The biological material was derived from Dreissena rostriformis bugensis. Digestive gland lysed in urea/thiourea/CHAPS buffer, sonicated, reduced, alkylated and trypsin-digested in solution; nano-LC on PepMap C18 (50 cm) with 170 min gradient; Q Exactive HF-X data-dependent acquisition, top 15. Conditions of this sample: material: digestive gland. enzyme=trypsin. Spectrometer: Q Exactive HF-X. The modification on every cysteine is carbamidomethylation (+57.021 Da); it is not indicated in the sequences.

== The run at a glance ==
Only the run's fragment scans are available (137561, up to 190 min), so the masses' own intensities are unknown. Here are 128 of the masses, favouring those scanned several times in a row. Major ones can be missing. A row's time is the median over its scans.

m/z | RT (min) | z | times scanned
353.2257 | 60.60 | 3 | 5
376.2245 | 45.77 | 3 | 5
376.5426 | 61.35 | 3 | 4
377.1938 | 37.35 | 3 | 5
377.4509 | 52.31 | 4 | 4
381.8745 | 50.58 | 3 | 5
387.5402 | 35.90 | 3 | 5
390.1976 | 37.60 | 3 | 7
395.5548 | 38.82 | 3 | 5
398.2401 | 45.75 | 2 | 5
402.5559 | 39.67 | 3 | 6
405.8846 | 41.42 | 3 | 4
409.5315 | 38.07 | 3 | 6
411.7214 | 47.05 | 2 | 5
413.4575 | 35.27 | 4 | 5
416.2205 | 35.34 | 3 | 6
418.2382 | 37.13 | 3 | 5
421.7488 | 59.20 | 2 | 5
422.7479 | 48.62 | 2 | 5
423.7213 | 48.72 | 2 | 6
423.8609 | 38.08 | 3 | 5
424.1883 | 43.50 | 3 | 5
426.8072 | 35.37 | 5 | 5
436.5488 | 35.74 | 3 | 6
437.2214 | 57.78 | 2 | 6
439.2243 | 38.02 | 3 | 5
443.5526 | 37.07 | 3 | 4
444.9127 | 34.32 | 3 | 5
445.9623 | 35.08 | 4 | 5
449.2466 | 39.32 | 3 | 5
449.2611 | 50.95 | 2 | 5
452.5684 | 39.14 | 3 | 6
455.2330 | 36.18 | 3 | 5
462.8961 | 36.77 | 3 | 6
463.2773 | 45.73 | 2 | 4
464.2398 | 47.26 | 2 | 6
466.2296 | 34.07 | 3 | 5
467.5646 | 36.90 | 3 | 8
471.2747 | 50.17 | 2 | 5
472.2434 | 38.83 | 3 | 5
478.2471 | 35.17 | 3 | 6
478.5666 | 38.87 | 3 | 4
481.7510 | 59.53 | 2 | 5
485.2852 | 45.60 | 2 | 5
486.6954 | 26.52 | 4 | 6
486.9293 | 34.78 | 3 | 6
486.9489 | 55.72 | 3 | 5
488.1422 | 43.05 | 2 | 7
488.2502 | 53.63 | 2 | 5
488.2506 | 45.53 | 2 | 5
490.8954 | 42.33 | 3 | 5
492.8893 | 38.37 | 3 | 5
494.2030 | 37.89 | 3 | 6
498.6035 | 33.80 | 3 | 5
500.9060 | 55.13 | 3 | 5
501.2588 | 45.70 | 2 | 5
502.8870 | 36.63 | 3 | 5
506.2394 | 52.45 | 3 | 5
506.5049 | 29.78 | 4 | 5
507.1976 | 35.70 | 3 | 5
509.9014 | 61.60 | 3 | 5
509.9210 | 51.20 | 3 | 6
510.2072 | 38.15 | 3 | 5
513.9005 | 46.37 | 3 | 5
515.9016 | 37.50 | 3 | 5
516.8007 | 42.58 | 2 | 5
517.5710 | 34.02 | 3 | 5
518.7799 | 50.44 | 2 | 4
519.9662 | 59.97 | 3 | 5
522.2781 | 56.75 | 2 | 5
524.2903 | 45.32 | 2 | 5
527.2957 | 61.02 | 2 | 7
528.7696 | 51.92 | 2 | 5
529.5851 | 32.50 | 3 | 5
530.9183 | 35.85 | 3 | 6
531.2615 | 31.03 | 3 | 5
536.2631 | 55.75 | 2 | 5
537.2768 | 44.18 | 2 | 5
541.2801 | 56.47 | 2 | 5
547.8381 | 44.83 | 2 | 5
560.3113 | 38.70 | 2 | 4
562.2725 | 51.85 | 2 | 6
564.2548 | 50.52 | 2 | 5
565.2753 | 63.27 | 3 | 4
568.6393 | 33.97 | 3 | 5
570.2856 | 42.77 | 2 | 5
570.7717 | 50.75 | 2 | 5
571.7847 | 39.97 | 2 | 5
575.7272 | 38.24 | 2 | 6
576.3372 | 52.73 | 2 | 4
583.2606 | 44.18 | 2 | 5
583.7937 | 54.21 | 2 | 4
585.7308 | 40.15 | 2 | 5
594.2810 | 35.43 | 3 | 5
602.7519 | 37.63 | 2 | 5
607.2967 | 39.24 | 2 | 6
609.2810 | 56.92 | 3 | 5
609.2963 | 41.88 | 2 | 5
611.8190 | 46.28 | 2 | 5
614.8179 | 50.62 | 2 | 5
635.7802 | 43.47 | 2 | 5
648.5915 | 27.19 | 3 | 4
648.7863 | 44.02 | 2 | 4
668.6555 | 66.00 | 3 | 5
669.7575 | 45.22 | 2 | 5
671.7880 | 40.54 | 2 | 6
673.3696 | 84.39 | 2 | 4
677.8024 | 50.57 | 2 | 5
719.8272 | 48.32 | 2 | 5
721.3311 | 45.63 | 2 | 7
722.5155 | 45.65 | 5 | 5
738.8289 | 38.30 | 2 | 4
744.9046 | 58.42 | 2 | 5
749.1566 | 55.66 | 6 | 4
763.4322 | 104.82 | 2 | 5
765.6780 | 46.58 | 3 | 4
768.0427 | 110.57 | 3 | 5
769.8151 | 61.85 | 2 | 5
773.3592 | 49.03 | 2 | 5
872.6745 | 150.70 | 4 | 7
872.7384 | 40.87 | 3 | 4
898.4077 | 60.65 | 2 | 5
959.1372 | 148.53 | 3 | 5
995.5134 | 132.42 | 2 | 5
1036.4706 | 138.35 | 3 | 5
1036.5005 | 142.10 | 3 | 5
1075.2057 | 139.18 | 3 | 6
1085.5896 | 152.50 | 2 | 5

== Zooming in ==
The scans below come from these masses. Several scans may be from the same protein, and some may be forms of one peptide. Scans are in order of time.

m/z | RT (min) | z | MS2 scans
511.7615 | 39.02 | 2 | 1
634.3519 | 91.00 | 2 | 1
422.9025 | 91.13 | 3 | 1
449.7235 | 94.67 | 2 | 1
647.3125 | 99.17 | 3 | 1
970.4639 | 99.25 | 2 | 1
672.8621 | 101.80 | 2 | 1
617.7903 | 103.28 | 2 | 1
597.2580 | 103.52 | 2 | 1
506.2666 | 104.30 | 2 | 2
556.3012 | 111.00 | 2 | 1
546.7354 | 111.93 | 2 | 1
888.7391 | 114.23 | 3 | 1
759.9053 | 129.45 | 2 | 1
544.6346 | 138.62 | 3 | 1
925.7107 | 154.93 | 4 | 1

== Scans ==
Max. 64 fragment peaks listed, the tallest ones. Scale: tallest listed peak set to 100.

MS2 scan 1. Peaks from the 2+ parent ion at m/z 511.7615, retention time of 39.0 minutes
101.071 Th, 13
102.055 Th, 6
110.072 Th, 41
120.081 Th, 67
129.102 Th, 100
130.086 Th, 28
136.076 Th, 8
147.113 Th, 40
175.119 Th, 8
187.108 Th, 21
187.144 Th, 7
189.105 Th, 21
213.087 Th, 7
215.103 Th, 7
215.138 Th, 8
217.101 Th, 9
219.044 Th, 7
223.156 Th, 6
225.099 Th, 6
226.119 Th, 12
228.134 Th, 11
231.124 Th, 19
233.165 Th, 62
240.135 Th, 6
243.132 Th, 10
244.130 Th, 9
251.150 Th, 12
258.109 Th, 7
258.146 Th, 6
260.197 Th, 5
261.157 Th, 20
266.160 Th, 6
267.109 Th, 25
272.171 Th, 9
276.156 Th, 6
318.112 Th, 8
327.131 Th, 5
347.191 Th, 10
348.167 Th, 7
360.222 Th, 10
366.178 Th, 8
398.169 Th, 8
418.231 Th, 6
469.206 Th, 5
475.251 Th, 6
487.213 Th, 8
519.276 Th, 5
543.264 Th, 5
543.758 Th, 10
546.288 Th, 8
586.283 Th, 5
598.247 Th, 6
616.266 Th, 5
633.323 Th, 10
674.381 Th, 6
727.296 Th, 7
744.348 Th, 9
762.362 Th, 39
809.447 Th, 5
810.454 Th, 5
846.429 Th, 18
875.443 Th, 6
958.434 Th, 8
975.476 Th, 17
Identified fragments: 129.102 (y(1)-H2O), 120.081 (F immonium), 233.165 (a(2)), 147.113 (y(1)), 762.362 (y(7)), 130.086 (y(1)-NH3), 261.157 (b(2)), 226.119 (int TAA-H2O), 633.323 (y(6)), 347.191 (y(3)), 244.130 (int TAA), 744.348 (y(7)-H2O), 487.213 (b(4)-NH3), 875.443 (y(8)), 418.231 (y(4)), 258.146 (y(2)-H2O), 276.156 (y(2)), 102.055 (E immonium), 519.276 (y(5))
Likeliest peptide: FIENTAAEK
How sure: 0.99
Alternative assignments: nothing close
From: N-acyl-aliphatic-L-amino acid amidohydrolase (DPMN_118099, A0A9D4GJG0, Dreissena polymorpha)

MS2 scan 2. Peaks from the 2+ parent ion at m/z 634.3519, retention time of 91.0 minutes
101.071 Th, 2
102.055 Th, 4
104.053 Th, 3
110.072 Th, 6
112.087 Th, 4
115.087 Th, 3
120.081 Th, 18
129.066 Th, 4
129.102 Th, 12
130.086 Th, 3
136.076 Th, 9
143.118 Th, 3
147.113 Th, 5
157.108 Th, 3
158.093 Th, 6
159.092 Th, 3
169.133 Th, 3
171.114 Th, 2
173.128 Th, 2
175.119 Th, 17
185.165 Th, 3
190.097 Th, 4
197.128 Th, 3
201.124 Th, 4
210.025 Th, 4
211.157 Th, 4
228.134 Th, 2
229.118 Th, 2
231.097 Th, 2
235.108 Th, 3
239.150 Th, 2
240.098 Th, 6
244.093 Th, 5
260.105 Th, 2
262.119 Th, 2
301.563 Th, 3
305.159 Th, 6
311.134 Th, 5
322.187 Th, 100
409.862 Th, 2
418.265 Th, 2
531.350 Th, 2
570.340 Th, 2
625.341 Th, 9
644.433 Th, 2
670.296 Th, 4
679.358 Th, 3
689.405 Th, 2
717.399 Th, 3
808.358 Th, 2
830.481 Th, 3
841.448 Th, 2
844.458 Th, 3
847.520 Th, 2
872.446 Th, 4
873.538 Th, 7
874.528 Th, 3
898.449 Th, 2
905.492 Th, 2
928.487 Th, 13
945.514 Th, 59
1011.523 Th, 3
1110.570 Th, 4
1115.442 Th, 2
Identified fragments: 322.187 (y(2)), 945.514 (b(8)), 120.081 (F immonium), 175.119 (y(1)), 928.487 (b(8)-NH3), 625.341 (precursor-NH3 2+), 305.159 (y(2)-NH3), 158.093 (y(1)-NH3), 201.124 (int LD-CO), 112.087 (R-NH3 immonium), 830.481 (b(7)), 1011.523 (y(8)), 157.108 (y(1)-H2O), 717.399 (b(6)), 235.108 (int SF), 679.358 (y(5)-H2O), 898.449 (y(7)), 570.340 (b(5)), 689.405 (a(6)), 229.118 (int LD), 228.134 (int IN), 239.150 (b(2)-NH3)
Likeliest peptide: RVINSFLDFR with an M+1 precursor
How sure: 0.99
Alternative assignments: nothing close
From: N-acyl-aliphatic-L-amino acid amidohydrolase (DPMN_118099, A0A9D4GJG0, Dreissena polymorpha)

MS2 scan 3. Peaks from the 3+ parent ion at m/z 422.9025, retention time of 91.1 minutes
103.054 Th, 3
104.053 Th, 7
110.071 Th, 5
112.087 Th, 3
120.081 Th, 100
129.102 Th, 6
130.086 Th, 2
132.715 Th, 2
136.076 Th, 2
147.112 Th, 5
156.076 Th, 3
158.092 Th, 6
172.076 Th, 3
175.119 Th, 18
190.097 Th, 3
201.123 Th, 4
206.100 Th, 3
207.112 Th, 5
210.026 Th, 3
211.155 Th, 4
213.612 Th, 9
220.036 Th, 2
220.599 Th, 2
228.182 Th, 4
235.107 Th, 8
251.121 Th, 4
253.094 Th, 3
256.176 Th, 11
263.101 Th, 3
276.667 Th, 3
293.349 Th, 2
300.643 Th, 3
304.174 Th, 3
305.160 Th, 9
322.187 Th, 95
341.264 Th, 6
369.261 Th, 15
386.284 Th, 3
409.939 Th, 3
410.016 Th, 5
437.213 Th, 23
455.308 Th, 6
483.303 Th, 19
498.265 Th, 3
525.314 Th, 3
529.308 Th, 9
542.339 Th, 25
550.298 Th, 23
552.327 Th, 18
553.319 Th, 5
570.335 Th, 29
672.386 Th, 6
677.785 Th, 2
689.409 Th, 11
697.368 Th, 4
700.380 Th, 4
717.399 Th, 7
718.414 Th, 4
Identified fragments: 120.081 (b(2)-NH3 2+), 322.187 (y(2)), 570.335 (b(5)), 542.339 (a(5)), 437.213 (y(3)), 550.298 (y(4)), 483.303 (b(4)), 552.327 (b(5)-H2O), 175.119 (y(1)), 369.261 (b(3)), 689.409 (a(6)), 256.176 (b(2)), 305.160 (y(2)-NH3), 235.107 (int SF), 717.399 (b(6)), 341.264 (a(3)), 158.092 (y(1)-NH3), 455.308 (a(4)), 207.112 (int SF-CO), 700.380 (b(6)-NH3), 228.182 (a(2)), 697.368 (y(5)), 276.667 (b(5)-H2O 2+), 263.101 (int DF), 112.087 (R-NH3 immonium)
Likeliest peptide: RVINSFLDFR
How sure: 0.99
Alternative assignments: nothing close
From: N-acyl-aliphatic-L-amino acid amidohydrolase (DPMN_118099, A0A9D4GJG0, Dreissena polymorpha)

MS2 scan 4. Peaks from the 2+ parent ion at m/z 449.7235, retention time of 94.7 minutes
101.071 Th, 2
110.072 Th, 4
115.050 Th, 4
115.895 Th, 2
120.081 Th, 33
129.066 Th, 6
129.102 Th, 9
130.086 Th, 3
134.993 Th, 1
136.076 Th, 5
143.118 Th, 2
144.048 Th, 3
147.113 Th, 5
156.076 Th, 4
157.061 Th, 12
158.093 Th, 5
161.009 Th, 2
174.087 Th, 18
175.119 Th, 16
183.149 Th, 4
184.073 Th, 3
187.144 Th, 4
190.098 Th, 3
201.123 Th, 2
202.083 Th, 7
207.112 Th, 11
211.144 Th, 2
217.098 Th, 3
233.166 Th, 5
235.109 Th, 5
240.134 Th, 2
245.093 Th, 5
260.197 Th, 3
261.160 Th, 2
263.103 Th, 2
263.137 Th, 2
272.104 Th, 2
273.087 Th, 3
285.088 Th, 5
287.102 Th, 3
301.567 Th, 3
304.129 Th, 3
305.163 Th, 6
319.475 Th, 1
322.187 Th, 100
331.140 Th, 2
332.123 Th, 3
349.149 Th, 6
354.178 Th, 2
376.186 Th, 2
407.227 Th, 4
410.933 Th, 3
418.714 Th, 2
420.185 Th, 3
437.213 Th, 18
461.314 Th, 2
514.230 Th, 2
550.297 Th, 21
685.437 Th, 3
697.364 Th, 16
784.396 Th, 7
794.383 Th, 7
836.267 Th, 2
Relative to scan 3, this peptide measures about 368.25 Da lighter. Recurring here: scan 3's y(1), y(2), y(3), y(4) and y(5). Moved by the same mass: scan 3's b(5) to 202.083 (b(2) here), b(6) to 349.149 (b(3) here).
Identified fragments: 322.187 (y(2)), 120.081 (F immonium), 550.297 (y(4)), 174.087 (a(2)), 437.213 (y(3)), 697.364 (y(5)), 175.119 (y(1)), 207.112 (int SF-CO), 202.083 (b(2)), 784.396 (y(6)), 305.163 (y(2)-NH3), 349.149 (b(3)), 158.093 (y(1)-NH3), 233.166 (int FL-CO), 235.109 (int SF), 184.073 (b(2)-H2O), 420.185 (y(3)-NH3), 332.123 (b(3)-NH3), 217.098 (int SF-H2O), 376.186 (int FLD), 263.103 (int DF), 331.140 (b(3)-H2O), 261.160 (int FL)
Likeliest peptide: NSFLDFR
How sure: 0.99
Alternative assignments: nothing close
From: N-acyl-aliphatic-L-amino acid amidohydrolase (DPMN_118099, A0A9D4GJG0, Dreissena polymorpha)

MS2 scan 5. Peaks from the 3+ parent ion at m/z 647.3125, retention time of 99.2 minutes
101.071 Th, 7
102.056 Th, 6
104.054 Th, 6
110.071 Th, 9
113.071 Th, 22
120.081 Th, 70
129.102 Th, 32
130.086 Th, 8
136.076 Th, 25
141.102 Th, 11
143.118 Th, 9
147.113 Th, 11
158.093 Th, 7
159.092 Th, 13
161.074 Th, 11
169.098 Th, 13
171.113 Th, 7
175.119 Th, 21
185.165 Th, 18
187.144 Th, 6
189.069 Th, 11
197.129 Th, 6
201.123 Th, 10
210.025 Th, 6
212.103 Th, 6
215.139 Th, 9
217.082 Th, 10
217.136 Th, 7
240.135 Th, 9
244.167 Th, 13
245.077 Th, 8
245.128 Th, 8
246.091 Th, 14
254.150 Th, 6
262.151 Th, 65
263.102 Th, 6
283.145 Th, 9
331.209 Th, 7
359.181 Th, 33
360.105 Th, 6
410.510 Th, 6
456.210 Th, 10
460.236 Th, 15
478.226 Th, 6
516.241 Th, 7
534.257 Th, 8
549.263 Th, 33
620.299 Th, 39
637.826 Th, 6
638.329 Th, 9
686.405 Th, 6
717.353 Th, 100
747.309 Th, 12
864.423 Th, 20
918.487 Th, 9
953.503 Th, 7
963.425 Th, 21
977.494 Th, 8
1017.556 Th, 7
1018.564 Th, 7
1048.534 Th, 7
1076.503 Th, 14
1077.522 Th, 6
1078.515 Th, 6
Identified fragments: 717.353 (y(7)), 120.081 (F immonium), 262.151 (y(2)), 620.299 (y(6)), 549.263 (y(5)), 359.181 (y(7) 2+), 175.119 (y(1)), 963.425 (b(9)), 864.423 (y(8)), 246.091 (b(3)), 1076.503 (b(10)), 169.098 (int PA), 141.102 (int PA-CO), 189.069 (b(2)), 161.074 (a(2)), 217.082 (int TD), 456.210 (int PAATD), 240.135 (int PAA), 215.139 (int TL), 245.128 (y(2)-NH3), 158.093 (y(1)-NH3), 102.056 (E immonium), 187.144 (int TL-CO), 478.226 (y(4)), 104.054 (M immonium), 197.129 (int TL-H2O)
Likeliest peptide: GMGMTLDKEIFPAATDSR
How sure: 0.99
Alternative assignments: nothing close
From: N-acyl-aliphatic-L-amino acid amidohydrolase (DPMN_118099, A0A9D4GJG0, Dreissena polymorpha)

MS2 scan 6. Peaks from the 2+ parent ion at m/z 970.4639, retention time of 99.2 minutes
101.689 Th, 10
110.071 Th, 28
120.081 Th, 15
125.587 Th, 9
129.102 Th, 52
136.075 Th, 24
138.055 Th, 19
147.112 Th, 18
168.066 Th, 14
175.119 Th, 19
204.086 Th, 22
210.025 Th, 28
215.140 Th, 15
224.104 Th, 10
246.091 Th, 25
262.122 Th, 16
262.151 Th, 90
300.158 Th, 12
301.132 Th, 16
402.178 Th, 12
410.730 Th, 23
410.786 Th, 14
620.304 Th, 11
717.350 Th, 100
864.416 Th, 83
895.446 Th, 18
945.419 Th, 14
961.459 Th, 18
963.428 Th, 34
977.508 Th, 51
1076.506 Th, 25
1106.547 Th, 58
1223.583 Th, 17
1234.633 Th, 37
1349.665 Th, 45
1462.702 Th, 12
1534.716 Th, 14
Same neutral mass as scan 5, at another charge and at about the same time. Shared peaks include scan 5's b(3), b(9), b(10), y(1), y(2), y(6), y(7) and y(8).
Identified fragments: 717.350 (y(7)), 262.151 (y(2)), 864.416 (y(8)), 1106.547 (y(10)), 977.508 (y(9)), 1349.665 (y(12)), 1234.633 (y(11)), 963.428 (b(9)), 1076.506 (b(10)), 246.091 (b(3)), 175.119 (y(1)), 961.459 (precursor-H2O 2+), 1223.583 (b(11)), 215.140 (int TL), 120.081 (F immonium), 945.419 (b(9)-H2O), 1462.702 (b(14)), 620.304 (y(6))
Likeliest peptide: GMGMTLDKEIFPAATDSR
How sure: 0.99
Alternative assignments: nothing close
From: N-acyl-aliphatic-L-amino acid amidohydrolase (DPMN_118099, A0A9D4GJG0, Dreissena polymorpha)

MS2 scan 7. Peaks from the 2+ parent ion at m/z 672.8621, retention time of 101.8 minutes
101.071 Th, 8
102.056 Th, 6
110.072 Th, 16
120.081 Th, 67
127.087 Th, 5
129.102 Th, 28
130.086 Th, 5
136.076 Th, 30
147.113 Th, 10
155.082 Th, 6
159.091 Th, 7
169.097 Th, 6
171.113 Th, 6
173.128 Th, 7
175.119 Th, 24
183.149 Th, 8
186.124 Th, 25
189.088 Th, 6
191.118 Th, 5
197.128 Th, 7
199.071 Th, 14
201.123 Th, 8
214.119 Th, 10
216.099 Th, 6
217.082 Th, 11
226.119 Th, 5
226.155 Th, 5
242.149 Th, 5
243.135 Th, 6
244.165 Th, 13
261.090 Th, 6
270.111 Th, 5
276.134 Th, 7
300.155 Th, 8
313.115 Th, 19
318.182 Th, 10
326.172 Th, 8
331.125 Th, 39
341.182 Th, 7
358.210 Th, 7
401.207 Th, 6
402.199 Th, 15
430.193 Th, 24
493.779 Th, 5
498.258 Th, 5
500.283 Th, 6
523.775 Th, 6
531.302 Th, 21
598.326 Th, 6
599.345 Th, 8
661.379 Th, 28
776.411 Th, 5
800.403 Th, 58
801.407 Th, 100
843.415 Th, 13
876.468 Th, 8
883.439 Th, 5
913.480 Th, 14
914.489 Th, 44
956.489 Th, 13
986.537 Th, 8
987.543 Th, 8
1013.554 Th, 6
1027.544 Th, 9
Identified fragments: 120.081 (F immonium), 129.102 (y(1)-H2O), 244.165 (y(2)), 843.415 (y(8)), 147.113 (y(1)), 318.182 (b(3)), 1027.544 (y(10)), 341.182 (y(3)-NH3), 358.210 (y(3)), 102.056 (E immonium), 171.113 (b(2)), 130.086 (y(1)-NH3), 226.155 (y(2)-H2O)
Likeliest peptide: IGFALDEGLANPK
How sure: 0.98
Alternative assignments: nothing close
From: N-acyl-aliphatic-L-amino acid amidohydrolase (DPMN_118099, A0A9D4GJG0, Dreissena polymorpha)

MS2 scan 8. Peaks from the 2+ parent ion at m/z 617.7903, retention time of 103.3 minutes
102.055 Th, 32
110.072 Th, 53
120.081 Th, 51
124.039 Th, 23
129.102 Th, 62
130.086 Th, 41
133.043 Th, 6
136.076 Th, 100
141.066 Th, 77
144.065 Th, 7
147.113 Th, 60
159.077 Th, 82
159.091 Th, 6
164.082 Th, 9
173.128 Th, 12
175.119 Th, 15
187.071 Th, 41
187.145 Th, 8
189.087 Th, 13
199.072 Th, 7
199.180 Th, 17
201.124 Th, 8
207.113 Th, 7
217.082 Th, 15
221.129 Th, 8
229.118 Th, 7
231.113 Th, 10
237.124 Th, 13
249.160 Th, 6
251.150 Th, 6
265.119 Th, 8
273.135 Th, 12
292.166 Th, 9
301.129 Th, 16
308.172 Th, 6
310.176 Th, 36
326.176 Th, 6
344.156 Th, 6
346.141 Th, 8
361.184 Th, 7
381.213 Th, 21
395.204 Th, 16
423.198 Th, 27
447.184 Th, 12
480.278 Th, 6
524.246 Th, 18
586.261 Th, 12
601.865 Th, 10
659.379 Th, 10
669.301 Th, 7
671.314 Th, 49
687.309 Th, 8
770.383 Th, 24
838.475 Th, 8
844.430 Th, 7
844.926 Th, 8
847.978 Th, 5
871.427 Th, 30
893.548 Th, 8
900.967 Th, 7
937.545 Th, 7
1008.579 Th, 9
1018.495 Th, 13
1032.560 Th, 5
Identified fragments: 136.076 (Y immonium), 120.081 (F immonium), 671.314 (y(5)), 102.055 (E immonium), 871.427 (y(7)), 770.383 (y(6)), 524.246 (y(4)), 175.119 (y(1)), 217.082 (b(2)), 189.087 (a(2)), 1018.495 (y(8)), 447.184 (b(4)-H2O), 346.141 (b(3)-H2O), 361.184 (y(3)), 199.072 (b(2)-H2O), 344.156 (y(3)-NH3)
Likeliest peptide: DTFTVFYGER
How sure: 0.99
Alternative assignments: nothing close
From: N-acyl-aliphatic-L-amino acid amidohydrolase (DPMN_118099, A0A9D4GJG0, Dreissena polymorpha)

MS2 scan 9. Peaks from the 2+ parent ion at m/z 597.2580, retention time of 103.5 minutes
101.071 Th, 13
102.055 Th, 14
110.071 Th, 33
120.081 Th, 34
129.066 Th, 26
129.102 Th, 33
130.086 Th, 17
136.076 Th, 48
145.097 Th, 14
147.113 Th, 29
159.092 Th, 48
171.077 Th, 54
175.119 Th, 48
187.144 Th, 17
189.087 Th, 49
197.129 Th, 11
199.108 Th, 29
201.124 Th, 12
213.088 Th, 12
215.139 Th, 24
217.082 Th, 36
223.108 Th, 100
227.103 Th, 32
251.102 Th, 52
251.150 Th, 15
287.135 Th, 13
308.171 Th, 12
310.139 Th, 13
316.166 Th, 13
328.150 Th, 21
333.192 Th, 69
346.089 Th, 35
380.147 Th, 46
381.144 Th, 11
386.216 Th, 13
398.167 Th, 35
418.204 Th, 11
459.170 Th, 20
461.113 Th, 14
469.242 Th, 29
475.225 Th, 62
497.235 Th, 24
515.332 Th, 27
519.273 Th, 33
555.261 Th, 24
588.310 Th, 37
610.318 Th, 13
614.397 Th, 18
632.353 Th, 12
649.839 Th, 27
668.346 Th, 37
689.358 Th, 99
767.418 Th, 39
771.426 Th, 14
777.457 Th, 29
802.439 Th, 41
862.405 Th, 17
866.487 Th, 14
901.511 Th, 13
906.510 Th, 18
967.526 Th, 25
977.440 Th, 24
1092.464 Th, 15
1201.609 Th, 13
Identified fragments: 333.192 (y(2)), 189.087 (a(2)), 159.092 (W immonium), 217.082 (b(2)), 346.089 (int DDD), 519.273 (y(3)), 129.102 (y(1)-H2O), 147.113 (y(1)), 977.440 (y(7)), 459.170 (int DDDI), 862.405 (y(6)), 130.086 (y(1)-NH3), 1092.464 (y(8)), 461.113 (int DDDD), 316.166 (y(2)-NH3), 632.353 (y(4)), 308.171 (y(4)-NH3 2+)
Likeliest peptide: TDDDDIWWK
How sure: 0.99
Alternative assignments: nothing close
From: N-acyl-aliphatic-L-amino acid amidohydrolase (DPMN_118099, A0A9D4GJG0, Dreissena polymorpha)

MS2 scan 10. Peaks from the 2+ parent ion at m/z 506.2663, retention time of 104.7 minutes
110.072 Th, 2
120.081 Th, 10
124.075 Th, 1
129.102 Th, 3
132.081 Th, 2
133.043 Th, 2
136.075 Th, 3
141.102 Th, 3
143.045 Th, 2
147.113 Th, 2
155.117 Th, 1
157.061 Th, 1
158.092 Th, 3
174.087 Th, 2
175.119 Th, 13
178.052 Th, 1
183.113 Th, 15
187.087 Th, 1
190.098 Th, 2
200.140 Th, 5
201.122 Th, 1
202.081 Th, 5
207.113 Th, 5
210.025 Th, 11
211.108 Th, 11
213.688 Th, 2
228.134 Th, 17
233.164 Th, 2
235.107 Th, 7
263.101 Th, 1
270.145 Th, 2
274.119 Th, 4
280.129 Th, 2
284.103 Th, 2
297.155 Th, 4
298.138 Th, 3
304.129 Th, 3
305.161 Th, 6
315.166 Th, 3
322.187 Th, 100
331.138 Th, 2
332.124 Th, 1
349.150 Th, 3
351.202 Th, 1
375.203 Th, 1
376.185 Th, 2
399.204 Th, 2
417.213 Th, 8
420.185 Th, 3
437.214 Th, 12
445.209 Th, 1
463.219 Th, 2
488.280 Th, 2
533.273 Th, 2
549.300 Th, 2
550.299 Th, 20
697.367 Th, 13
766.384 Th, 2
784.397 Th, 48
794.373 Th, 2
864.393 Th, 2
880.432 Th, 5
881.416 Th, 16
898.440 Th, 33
Compared with scan 4, this peptide measures about 113.09 Da heavier. Recurring here: that scan's y(1), y(2), y(3), y(4), y(5) and y(6). Moved by the same mass: that scan's b(2) to 315.166 (b(3) here).
Identified fragments: 322.187 (y(2)), 784.397 (y(6)), 898.440 (y(7)), 550.299 (y(4)), 228.134 (b(2)), 881.416 (y(7)-NH3), 697.367 (y(5)), 175.119 (y(1)), 437.214 (y(3)), 211.108 (b(2)-NH3), 120.081 (F immonium), 235.107 (int SF), 305.161 (y(2)-NH3), 880.432 (y(7)-H2O), 200.140 (a(2)), 202.081 (int NS), 207.113 (int SF-CO), 297.155 (b(3)-H2O), 420.185 (y(3)-NH3), 315.166 (b(3)), 298.138 (b(3)-NH3), 349.150 (int NSF), 158.092 (y(1)-NH3), 766.384 (y(6)-H2O), 174.087 (int NS-CO), 463.219 (int SFLD), 533.273 (y(4)-NH3), 331.138 (int NSF-H2O), 376.185 (int FLD), 445.209 (b(4)-NH3), 263.101 (int DF)
Likeliest peptide: INSFLDFR
How sure: 0.99
Alternative assignments: nothing close
From: N-acyl-aliphatic-L-amino acid amidohydrolase (DPMN_118099, A0A9D4GJG0, Dreissena polymorpha)

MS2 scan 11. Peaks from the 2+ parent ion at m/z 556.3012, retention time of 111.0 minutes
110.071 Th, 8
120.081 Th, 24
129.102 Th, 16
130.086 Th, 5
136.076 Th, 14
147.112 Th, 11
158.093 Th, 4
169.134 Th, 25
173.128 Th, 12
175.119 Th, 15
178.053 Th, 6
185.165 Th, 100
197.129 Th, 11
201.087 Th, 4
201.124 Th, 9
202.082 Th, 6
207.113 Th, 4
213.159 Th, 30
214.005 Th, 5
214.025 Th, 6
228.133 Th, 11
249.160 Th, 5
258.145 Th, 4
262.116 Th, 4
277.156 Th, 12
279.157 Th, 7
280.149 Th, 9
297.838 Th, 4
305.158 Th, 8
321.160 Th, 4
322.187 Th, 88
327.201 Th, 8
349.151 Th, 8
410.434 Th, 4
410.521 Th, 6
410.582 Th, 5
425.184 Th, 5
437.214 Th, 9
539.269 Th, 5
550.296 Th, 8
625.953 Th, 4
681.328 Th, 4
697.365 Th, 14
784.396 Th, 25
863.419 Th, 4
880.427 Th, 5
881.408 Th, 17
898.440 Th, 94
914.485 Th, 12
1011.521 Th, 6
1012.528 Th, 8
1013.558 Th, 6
Identified fragments: 185.165 (a(2)), 898.440 (y(7)), 322.187 (y(2)), 213.159 (b(2)), 784.396 (y(6)), 120.081 (F immonium), 881.408 (y(7)-NH3), 175.119 (y(1)), 697.365 (y(5)), 228.133 (int IN), 437.214 (y(3)), 305.158 (y(2)-NH3), 550.296 (y(4)), 327.201 (b(3)), 1012.528 (y(8) 13C), 349.151 (int NSF), 1011.521 (y(8)), 202.082 (int NS), 880.427 (y(7)-H2O), 158.093 (y(1)-NH3)
Likeliest peptide: VINSFLDFR with an M+1 precursor
How sure: 0.99
Alternative assignments: nothing close
From: N-acyl-aliphatic-L-amino acid amidohydrolase (DPMN_118099, A0A9D4GJG0, Dreissena polymorpha)

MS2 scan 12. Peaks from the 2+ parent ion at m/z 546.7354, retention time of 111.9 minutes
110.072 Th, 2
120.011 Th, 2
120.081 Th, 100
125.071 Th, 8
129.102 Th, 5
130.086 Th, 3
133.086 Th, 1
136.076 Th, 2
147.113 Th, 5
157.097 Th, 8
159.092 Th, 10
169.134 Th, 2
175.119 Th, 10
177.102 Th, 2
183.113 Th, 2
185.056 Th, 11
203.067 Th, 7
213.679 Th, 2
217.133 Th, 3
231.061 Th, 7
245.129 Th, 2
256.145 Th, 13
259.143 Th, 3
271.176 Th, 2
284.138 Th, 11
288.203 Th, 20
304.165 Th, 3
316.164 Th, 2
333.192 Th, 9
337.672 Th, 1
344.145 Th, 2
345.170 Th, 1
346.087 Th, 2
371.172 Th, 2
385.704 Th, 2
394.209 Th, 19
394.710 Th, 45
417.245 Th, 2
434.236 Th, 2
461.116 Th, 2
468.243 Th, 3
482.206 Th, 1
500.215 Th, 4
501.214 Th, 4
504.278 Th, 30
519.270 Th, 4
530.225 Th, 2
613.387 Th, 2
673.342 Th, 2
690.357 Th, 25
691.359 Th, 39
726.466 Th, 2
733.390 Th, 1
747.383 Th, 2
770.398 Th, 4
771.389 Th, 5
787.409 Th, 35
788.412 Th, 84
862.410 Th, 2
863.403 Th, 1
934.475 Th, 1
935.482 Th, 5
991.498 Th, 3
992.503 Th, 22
Relative to scan 9, this peptide measures about 101.05 Da lighter. Shared peaks include scan 9's y(1), y(2), y(3) and y(6).
Identified fragments: 159.092 (W immonium), 333.192 (y(2)), 231.061 (b(2)), 203.067 (a(2)), 147.113 (y(1)), 129.102 (y(1)-H2O), 519.270 (y(3)), 130.086 (y(1)-NH3), 747.383 (y(5)), 346.087 (b(3)), 316.164 (y(2)-NH3), 461.116 (b(4)), 862.410 (y(6))
Likeliest peptide: DDDDIWWK
How sure: 0.85
Alternative assignments: nothing close
From: N-acyl-aliphatic-L-amino acid amidohydrolase (DPMN_118099, A0A9D4GJG0, Dreissena polymorpha)

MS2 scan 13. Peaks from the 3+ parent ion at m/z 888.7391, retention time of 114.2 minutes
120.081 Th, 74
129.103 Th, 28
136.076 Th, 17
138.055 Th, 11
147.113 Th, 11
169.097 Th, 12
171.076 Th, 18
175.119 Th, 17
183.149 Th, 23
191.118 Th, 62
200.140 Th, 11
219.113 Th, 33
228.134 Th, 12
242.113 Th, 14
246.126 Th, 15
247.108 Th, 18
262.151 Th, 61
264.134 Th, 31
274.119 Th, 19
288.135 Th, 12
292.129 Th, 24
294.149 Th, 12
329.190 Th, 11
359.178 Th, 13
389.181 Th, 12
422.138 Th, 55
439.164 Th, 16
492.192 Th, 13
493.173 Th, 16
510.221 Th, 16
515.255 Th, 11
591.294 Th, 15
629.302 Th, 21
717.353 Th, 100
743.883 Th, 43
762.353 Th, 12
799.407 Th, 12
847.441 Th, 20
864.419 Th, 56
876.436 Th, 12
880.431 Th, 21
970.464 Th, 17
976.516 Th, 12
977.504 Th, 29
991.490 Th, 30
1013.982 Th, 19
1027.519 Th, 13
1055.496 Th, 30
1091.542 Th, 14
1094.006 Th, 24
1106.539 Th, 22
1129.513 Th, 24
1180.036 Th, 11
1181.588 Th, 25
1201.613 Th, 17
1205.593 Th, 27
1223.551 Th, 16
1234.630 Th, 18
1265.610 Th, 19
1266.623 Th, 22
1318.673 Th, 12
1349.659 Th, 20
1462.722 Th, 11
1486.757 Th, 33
Compared with scan 5, the neutral mass is about 724.28 Da heavier. The peaks in common include scan 5's y(1), y(2), y(7), y(7) 2+ and y(8).
Identified fragments: 717.353 (y(7)), 120.081 (F immonium), 191.118 (a(2)), 262.151 (y(2)), 864.419 (y(8)), 219.113 (b(2)), 977.504 (y(9)), 1094.006 (b(21) 2+), 1129.513 (y(21) 2+), 1106.539 (y(10)), 1349.659 (y(12)), 1013.982 (y(19) 2+), 1234.630 (y(11)), 175.119 (y(1)), 970.464 (y(18) 2+), 1223.551 (y(23) 2+), 359.178 (y(7) 2+), 876.436 (y(16) 2+), 288.135 (b(3)-H2O), 169.097 (int PA), 389.181 (b(4)-H2O), 1180.036 (y(22) 2+)
Likeliest peptide: AFSTACSGMGMTLDKEIFPAATDSR
How sure: 0.99
Alternative assignments: nothing close
From: N-acyl-aliphatic-L-amino acid amidohydrolase (DPMN_118099, A0A9D4GJG0, Dreissena polymorpha)
Further peaks fit a co-eluting peptide: QYPALNDEQVFNLAR [z=2] - 292.129 (b(2)), 976.516 (y(8)), 1091.542 (y(9)), 1205.593 (y(10)), 1318.673 (y(11)), 1486.757 (y(13))

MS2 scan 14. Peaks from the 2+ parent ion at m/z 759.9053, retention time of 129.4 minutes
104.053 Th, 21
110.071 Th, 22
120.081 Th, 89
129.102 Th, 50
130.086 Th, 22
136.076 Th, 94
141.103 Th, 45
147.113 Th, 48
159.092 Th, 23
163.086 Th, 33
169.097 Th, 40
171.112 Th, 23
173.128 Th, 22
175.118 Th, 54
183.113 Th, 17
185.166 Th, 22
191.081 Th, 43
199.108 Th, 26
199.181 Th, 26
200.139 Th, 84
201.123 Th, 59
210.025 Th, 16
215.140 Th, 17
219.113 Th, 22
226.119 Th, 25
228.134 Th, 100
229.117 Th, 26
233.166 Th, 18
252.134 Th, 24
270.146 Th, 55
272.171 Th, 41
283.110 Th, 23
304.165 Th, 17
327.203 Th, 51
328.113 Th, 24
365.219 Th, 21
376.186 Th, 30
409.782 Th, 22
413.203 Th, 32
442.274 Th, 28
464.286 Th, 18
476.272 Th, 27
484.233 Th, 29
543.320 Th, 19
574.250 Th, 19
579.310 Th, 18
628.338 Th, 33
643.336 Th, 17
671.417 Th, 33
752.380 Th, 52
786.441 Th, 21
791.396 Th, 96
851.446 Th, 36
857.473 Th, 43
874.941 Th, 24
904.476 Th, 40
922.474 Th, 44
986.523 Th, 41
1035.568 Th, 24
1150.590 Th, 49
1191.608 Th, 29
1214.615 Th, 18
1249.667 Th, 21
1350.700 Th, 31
Identified fragments: 120.081 (F immonium), 270.146 (b(3)), 752.380 (y(6)), 129.102 (y(1)-H2O), 1150.590 (y(10)), 147.113 (y(1)), 141.103 (a(2)), 922.474 (y(8)), 904.476 (y(8)-H2O), 169.097 (b(2)), 851.446 (y(7)), 413.203 (int PTVD), 1350.700 (y(12)), 376.186 (int VFE), 484.233 (b(5)), 476.272 (y(4)), 252.134 (b(3)-H2O), 1035.568 (y(9)), 130.086 (y(1)-NH3), 1249.667 (y(11)), 579.310 (b(6)-H2O)
Likeliest peptide: APTVDLAVFEDTIK
How sure: 0.99
Alternative assignments: nothing close
From: N-acyl-aliphatic-L-amino acid amidohydrolase (DPMN_118099, A0A9D4GJG0, Dreissena polymorpha)

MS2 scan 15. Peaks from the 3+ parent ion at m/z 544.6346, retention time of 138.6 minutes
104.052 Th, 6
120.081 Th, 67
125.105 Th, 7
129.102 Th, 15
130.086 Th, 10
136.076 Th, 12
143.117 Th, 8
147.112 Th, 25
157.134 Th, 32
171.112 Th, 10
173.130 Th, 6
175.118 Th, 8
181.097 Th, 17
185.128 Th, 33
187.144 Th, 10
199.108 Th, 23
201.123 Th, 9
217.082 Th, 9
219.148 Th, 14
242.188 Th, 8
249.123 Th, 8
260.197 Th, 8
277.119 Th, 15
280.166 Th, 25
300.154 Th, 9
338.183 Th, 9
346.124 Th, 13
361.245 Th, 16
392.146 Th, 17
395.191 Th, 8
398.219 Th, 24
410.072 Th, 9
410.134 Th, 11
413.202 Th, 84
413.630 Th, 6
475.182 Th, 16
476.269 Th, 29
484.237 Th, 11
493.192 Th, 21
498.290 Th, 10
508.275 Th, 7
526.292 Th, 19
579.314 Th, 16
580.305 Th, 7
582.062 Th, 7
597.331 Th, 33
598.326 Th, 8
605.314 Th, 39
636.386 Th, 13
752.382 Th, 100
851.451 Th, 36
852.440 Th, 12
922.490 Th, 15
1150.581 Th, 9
Relative to scan 14, this peptide measures about 113.09 Da heavier. Recurring here: scan 14's y(1), y(4), y(6), y(7) and y(8). Moved by the same mass: that scan's b(5) to 597.331 (b(6) here).
Identified fragments: 752.382 (y(6)), 413.202 (int PTVD), 120.081 (F immonium), 605.314 (y(5)), 851.451 (y(7)), 185.128 (b(2)), 597.331 (b(6)), 157.134 (a(2)), 476.269 (y(4)), 147.112 (y(1)), 199.108 (int PT), 493.192 (int FEDT), 392.146 (int FED), 181.097 (int PT-H2O), 361.245 (y(3)), 579.314 (b(6)-H2O), 129.102 (y(1)-H2O), 922.490 (y(8)), 277.119 (int FE), 346.124 (int EDT), 171.112 (int AV), 130.086 (y(1)-NH3), 217.082 (int DT), 300.154 (int DLA), 201.123 (int TV), 260.197 (y(2)), 143.117 (int AV-CO), 242.188 (y(2)-H2O), 249.123 (int FE-CO), 173.130 (int TV-CO)
Likeliest peptide: IAPTVDLAVFEDTIK
How sure: 0.99
Alternative assignments: nothing close
From: N-acyl-aliphatic-L-amino acid amidohydrolase (DPMN_118099, A0A9D4GJG0, Dreissena polymorpha)

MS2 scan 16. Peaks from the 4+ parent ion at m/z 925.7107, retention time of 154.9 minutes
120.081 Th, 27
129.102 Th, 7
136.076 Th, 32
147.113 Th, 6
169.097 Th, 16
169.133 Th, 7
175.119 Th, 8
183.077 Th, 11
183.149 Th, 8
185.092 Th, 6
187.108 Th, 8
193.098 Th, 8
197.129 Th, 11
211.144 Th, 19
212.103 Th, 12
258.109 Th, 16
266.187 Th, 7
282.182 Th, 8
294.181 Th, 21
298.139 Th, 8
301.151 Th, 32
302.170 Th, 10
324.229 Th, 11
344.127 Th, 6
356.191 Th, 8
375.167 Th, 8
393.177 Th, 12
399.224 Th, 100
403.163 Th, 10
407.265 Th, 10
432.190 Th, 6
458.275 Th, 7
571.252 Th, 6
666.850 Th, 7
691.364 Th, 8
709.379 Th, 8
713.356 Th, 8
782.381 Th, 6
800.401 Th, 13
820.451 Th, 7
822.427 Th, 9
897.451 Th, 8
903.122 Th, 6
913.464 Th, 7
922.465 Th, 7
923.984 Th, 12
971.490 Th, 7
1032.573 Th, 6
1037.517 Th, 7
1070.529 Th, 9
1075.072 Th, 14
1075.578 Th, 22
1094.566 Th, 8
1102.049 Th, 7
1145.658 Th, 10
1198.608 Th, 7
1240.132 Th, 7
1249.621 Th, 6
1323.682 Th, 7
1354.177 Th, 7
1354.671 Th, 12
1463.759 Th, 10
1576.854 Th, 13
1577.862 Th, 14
Identified fragments: 136.076 (Y immonium), 120.081 (F immonium), 1075.578 (y(18) 2+ 13C), 258.109 (b(3)), 1075.072 (y(18) 2+), 1354.671 (y(23) 2+ 13C), 324.229 (int PIL), 183.077 (b(2)-H2O), 407.265 (y(3)), 403.163 (b(4)-H2O), 282.182 (int PAI), 129.102 (y(1)-H2O), 913.464 (y(15) 2+), 1240.132 (y(21) 2+), 1354.177 (y(23) 2+), 1323.682 (y(11)), 820.451 (y(7)), 571.252 (b(6)-H2O), 344.127 (int PMN[Deamidated]), 147.113 (y(1)), 903.122 (y(23) 3+)
Likeliest peptide: EAGYPAIGFSPMN[Deamidated]NTPILLHDHNEFLNEAVFLK
How sure: 0.45
Alternative assignments: EAGYPAIGFSPMNN[Deamidated]TPILLHDHNEFLNEAVFLK - 0.40
From: N-acyl-aliphatic-L-amino acid amidohydrolase (DPMN_118099, A0A9D4GJG0, Dreissena polymorpha)

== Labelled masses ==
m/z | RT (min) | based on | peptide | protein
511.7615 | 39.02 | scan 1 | FIENTAAEK | N-acyl-aliphatic-L-amino acid amidohydrolase (A0A9D4GJG0)
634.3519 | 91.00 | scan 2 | RVINSFLDFR with an M+1 precursor | N-acyl-aliphatic-L-amino acid amidohydrolase (A0A9D4GJG0)
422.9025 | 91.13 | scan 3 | RVINSFLDFR | N-acyl-aliphatic-L-amino acid amidohydrolase (A0A9D4GJG0)
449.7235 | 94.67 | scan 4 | NSFLDFR | N-acyl-aliphatic-L-amino acid amidohydrolase (A0A9D4GJG0)
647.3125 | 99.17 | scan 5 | GMGMTLDKEIFPAATDSR | N-acyl-aliphatic-L-amino acid amidohydrolase (A0A9D4GJG0)
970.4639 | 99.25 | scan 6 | GMGMTLDKEIFPAATDSR | N-acyl-aliphatic-L-amino acid amidohydrolase (A0A9D4GJG0)
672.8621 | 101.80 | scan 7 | IGFALDEGLANPK | N-acyl-aliphatic-L-amino acid amidohydrolase (A0A9D4GJG0)
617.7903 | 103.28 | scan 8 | DTFTVFYGER | N-acyl-aliphatic-L-amino acid amidohydrolase (A0A9D4GJG0)
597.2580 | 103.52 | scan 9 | TDDDDIWWK | N-acyl-aliphatic-L-amino acid amidohydrolase (A0A9D4GJG0)
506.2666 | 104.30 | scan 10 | INSFLDFR | N-acyl-aliphatic-L-amino acid amidohydrolase (A0A9D4GJG0)
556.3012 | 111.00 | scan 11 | VINSFLDFR with an M+1 precursor | N-acyl-aliphatic-L-amino acid amidohydrolase (A0A9D4GJG0)
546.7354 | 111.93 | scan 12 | DDDDIWWK | N-acyl-aliphatic-L-amino acid amidohydrolase (A0A9D4GJG0)
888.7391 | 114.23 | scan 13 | AFSTACSGMGMTLDKEIFPAATDSR | N-acyl-aliphatic-L-amino acid amidohydrolase (A0A9D4GJG0)
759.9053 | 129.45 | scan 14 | APTVDLAVFEDTIK | N-acyl-aliphatic-L-amino acid amidohydrolase (A0A9D4GJG0)
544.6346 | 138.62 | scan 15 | IAPTVDLAVFEDTIK | N-acyl-aliphatic-L-amino acid amidohydrolase (A0A9D4GJG0)
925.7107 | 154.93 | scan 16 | EAGYPAIGFSPMN[Deamidated]NTPILLHDHNEFLNEAVFLK (site uncertain) | N-acyl-aliphatic-L-amino acid amidohydrolase (A0A9D4GJG0)

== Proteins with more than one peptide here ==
- Scans 1, 2, 3, 4, 5, 6, 7, 8, 9, 10, 11, 12, 13, 14, 15 and 16: 14 peptides of N-acyl-aliphatic-L-amino acid amidohydrolase (DPMN_118099, A0A9D4GJG0, Dreissena polymorpha). These scans cover residues 162-184, 203-211, 214-223, 270-284, 310-343 and 347-379 of its 394 residues.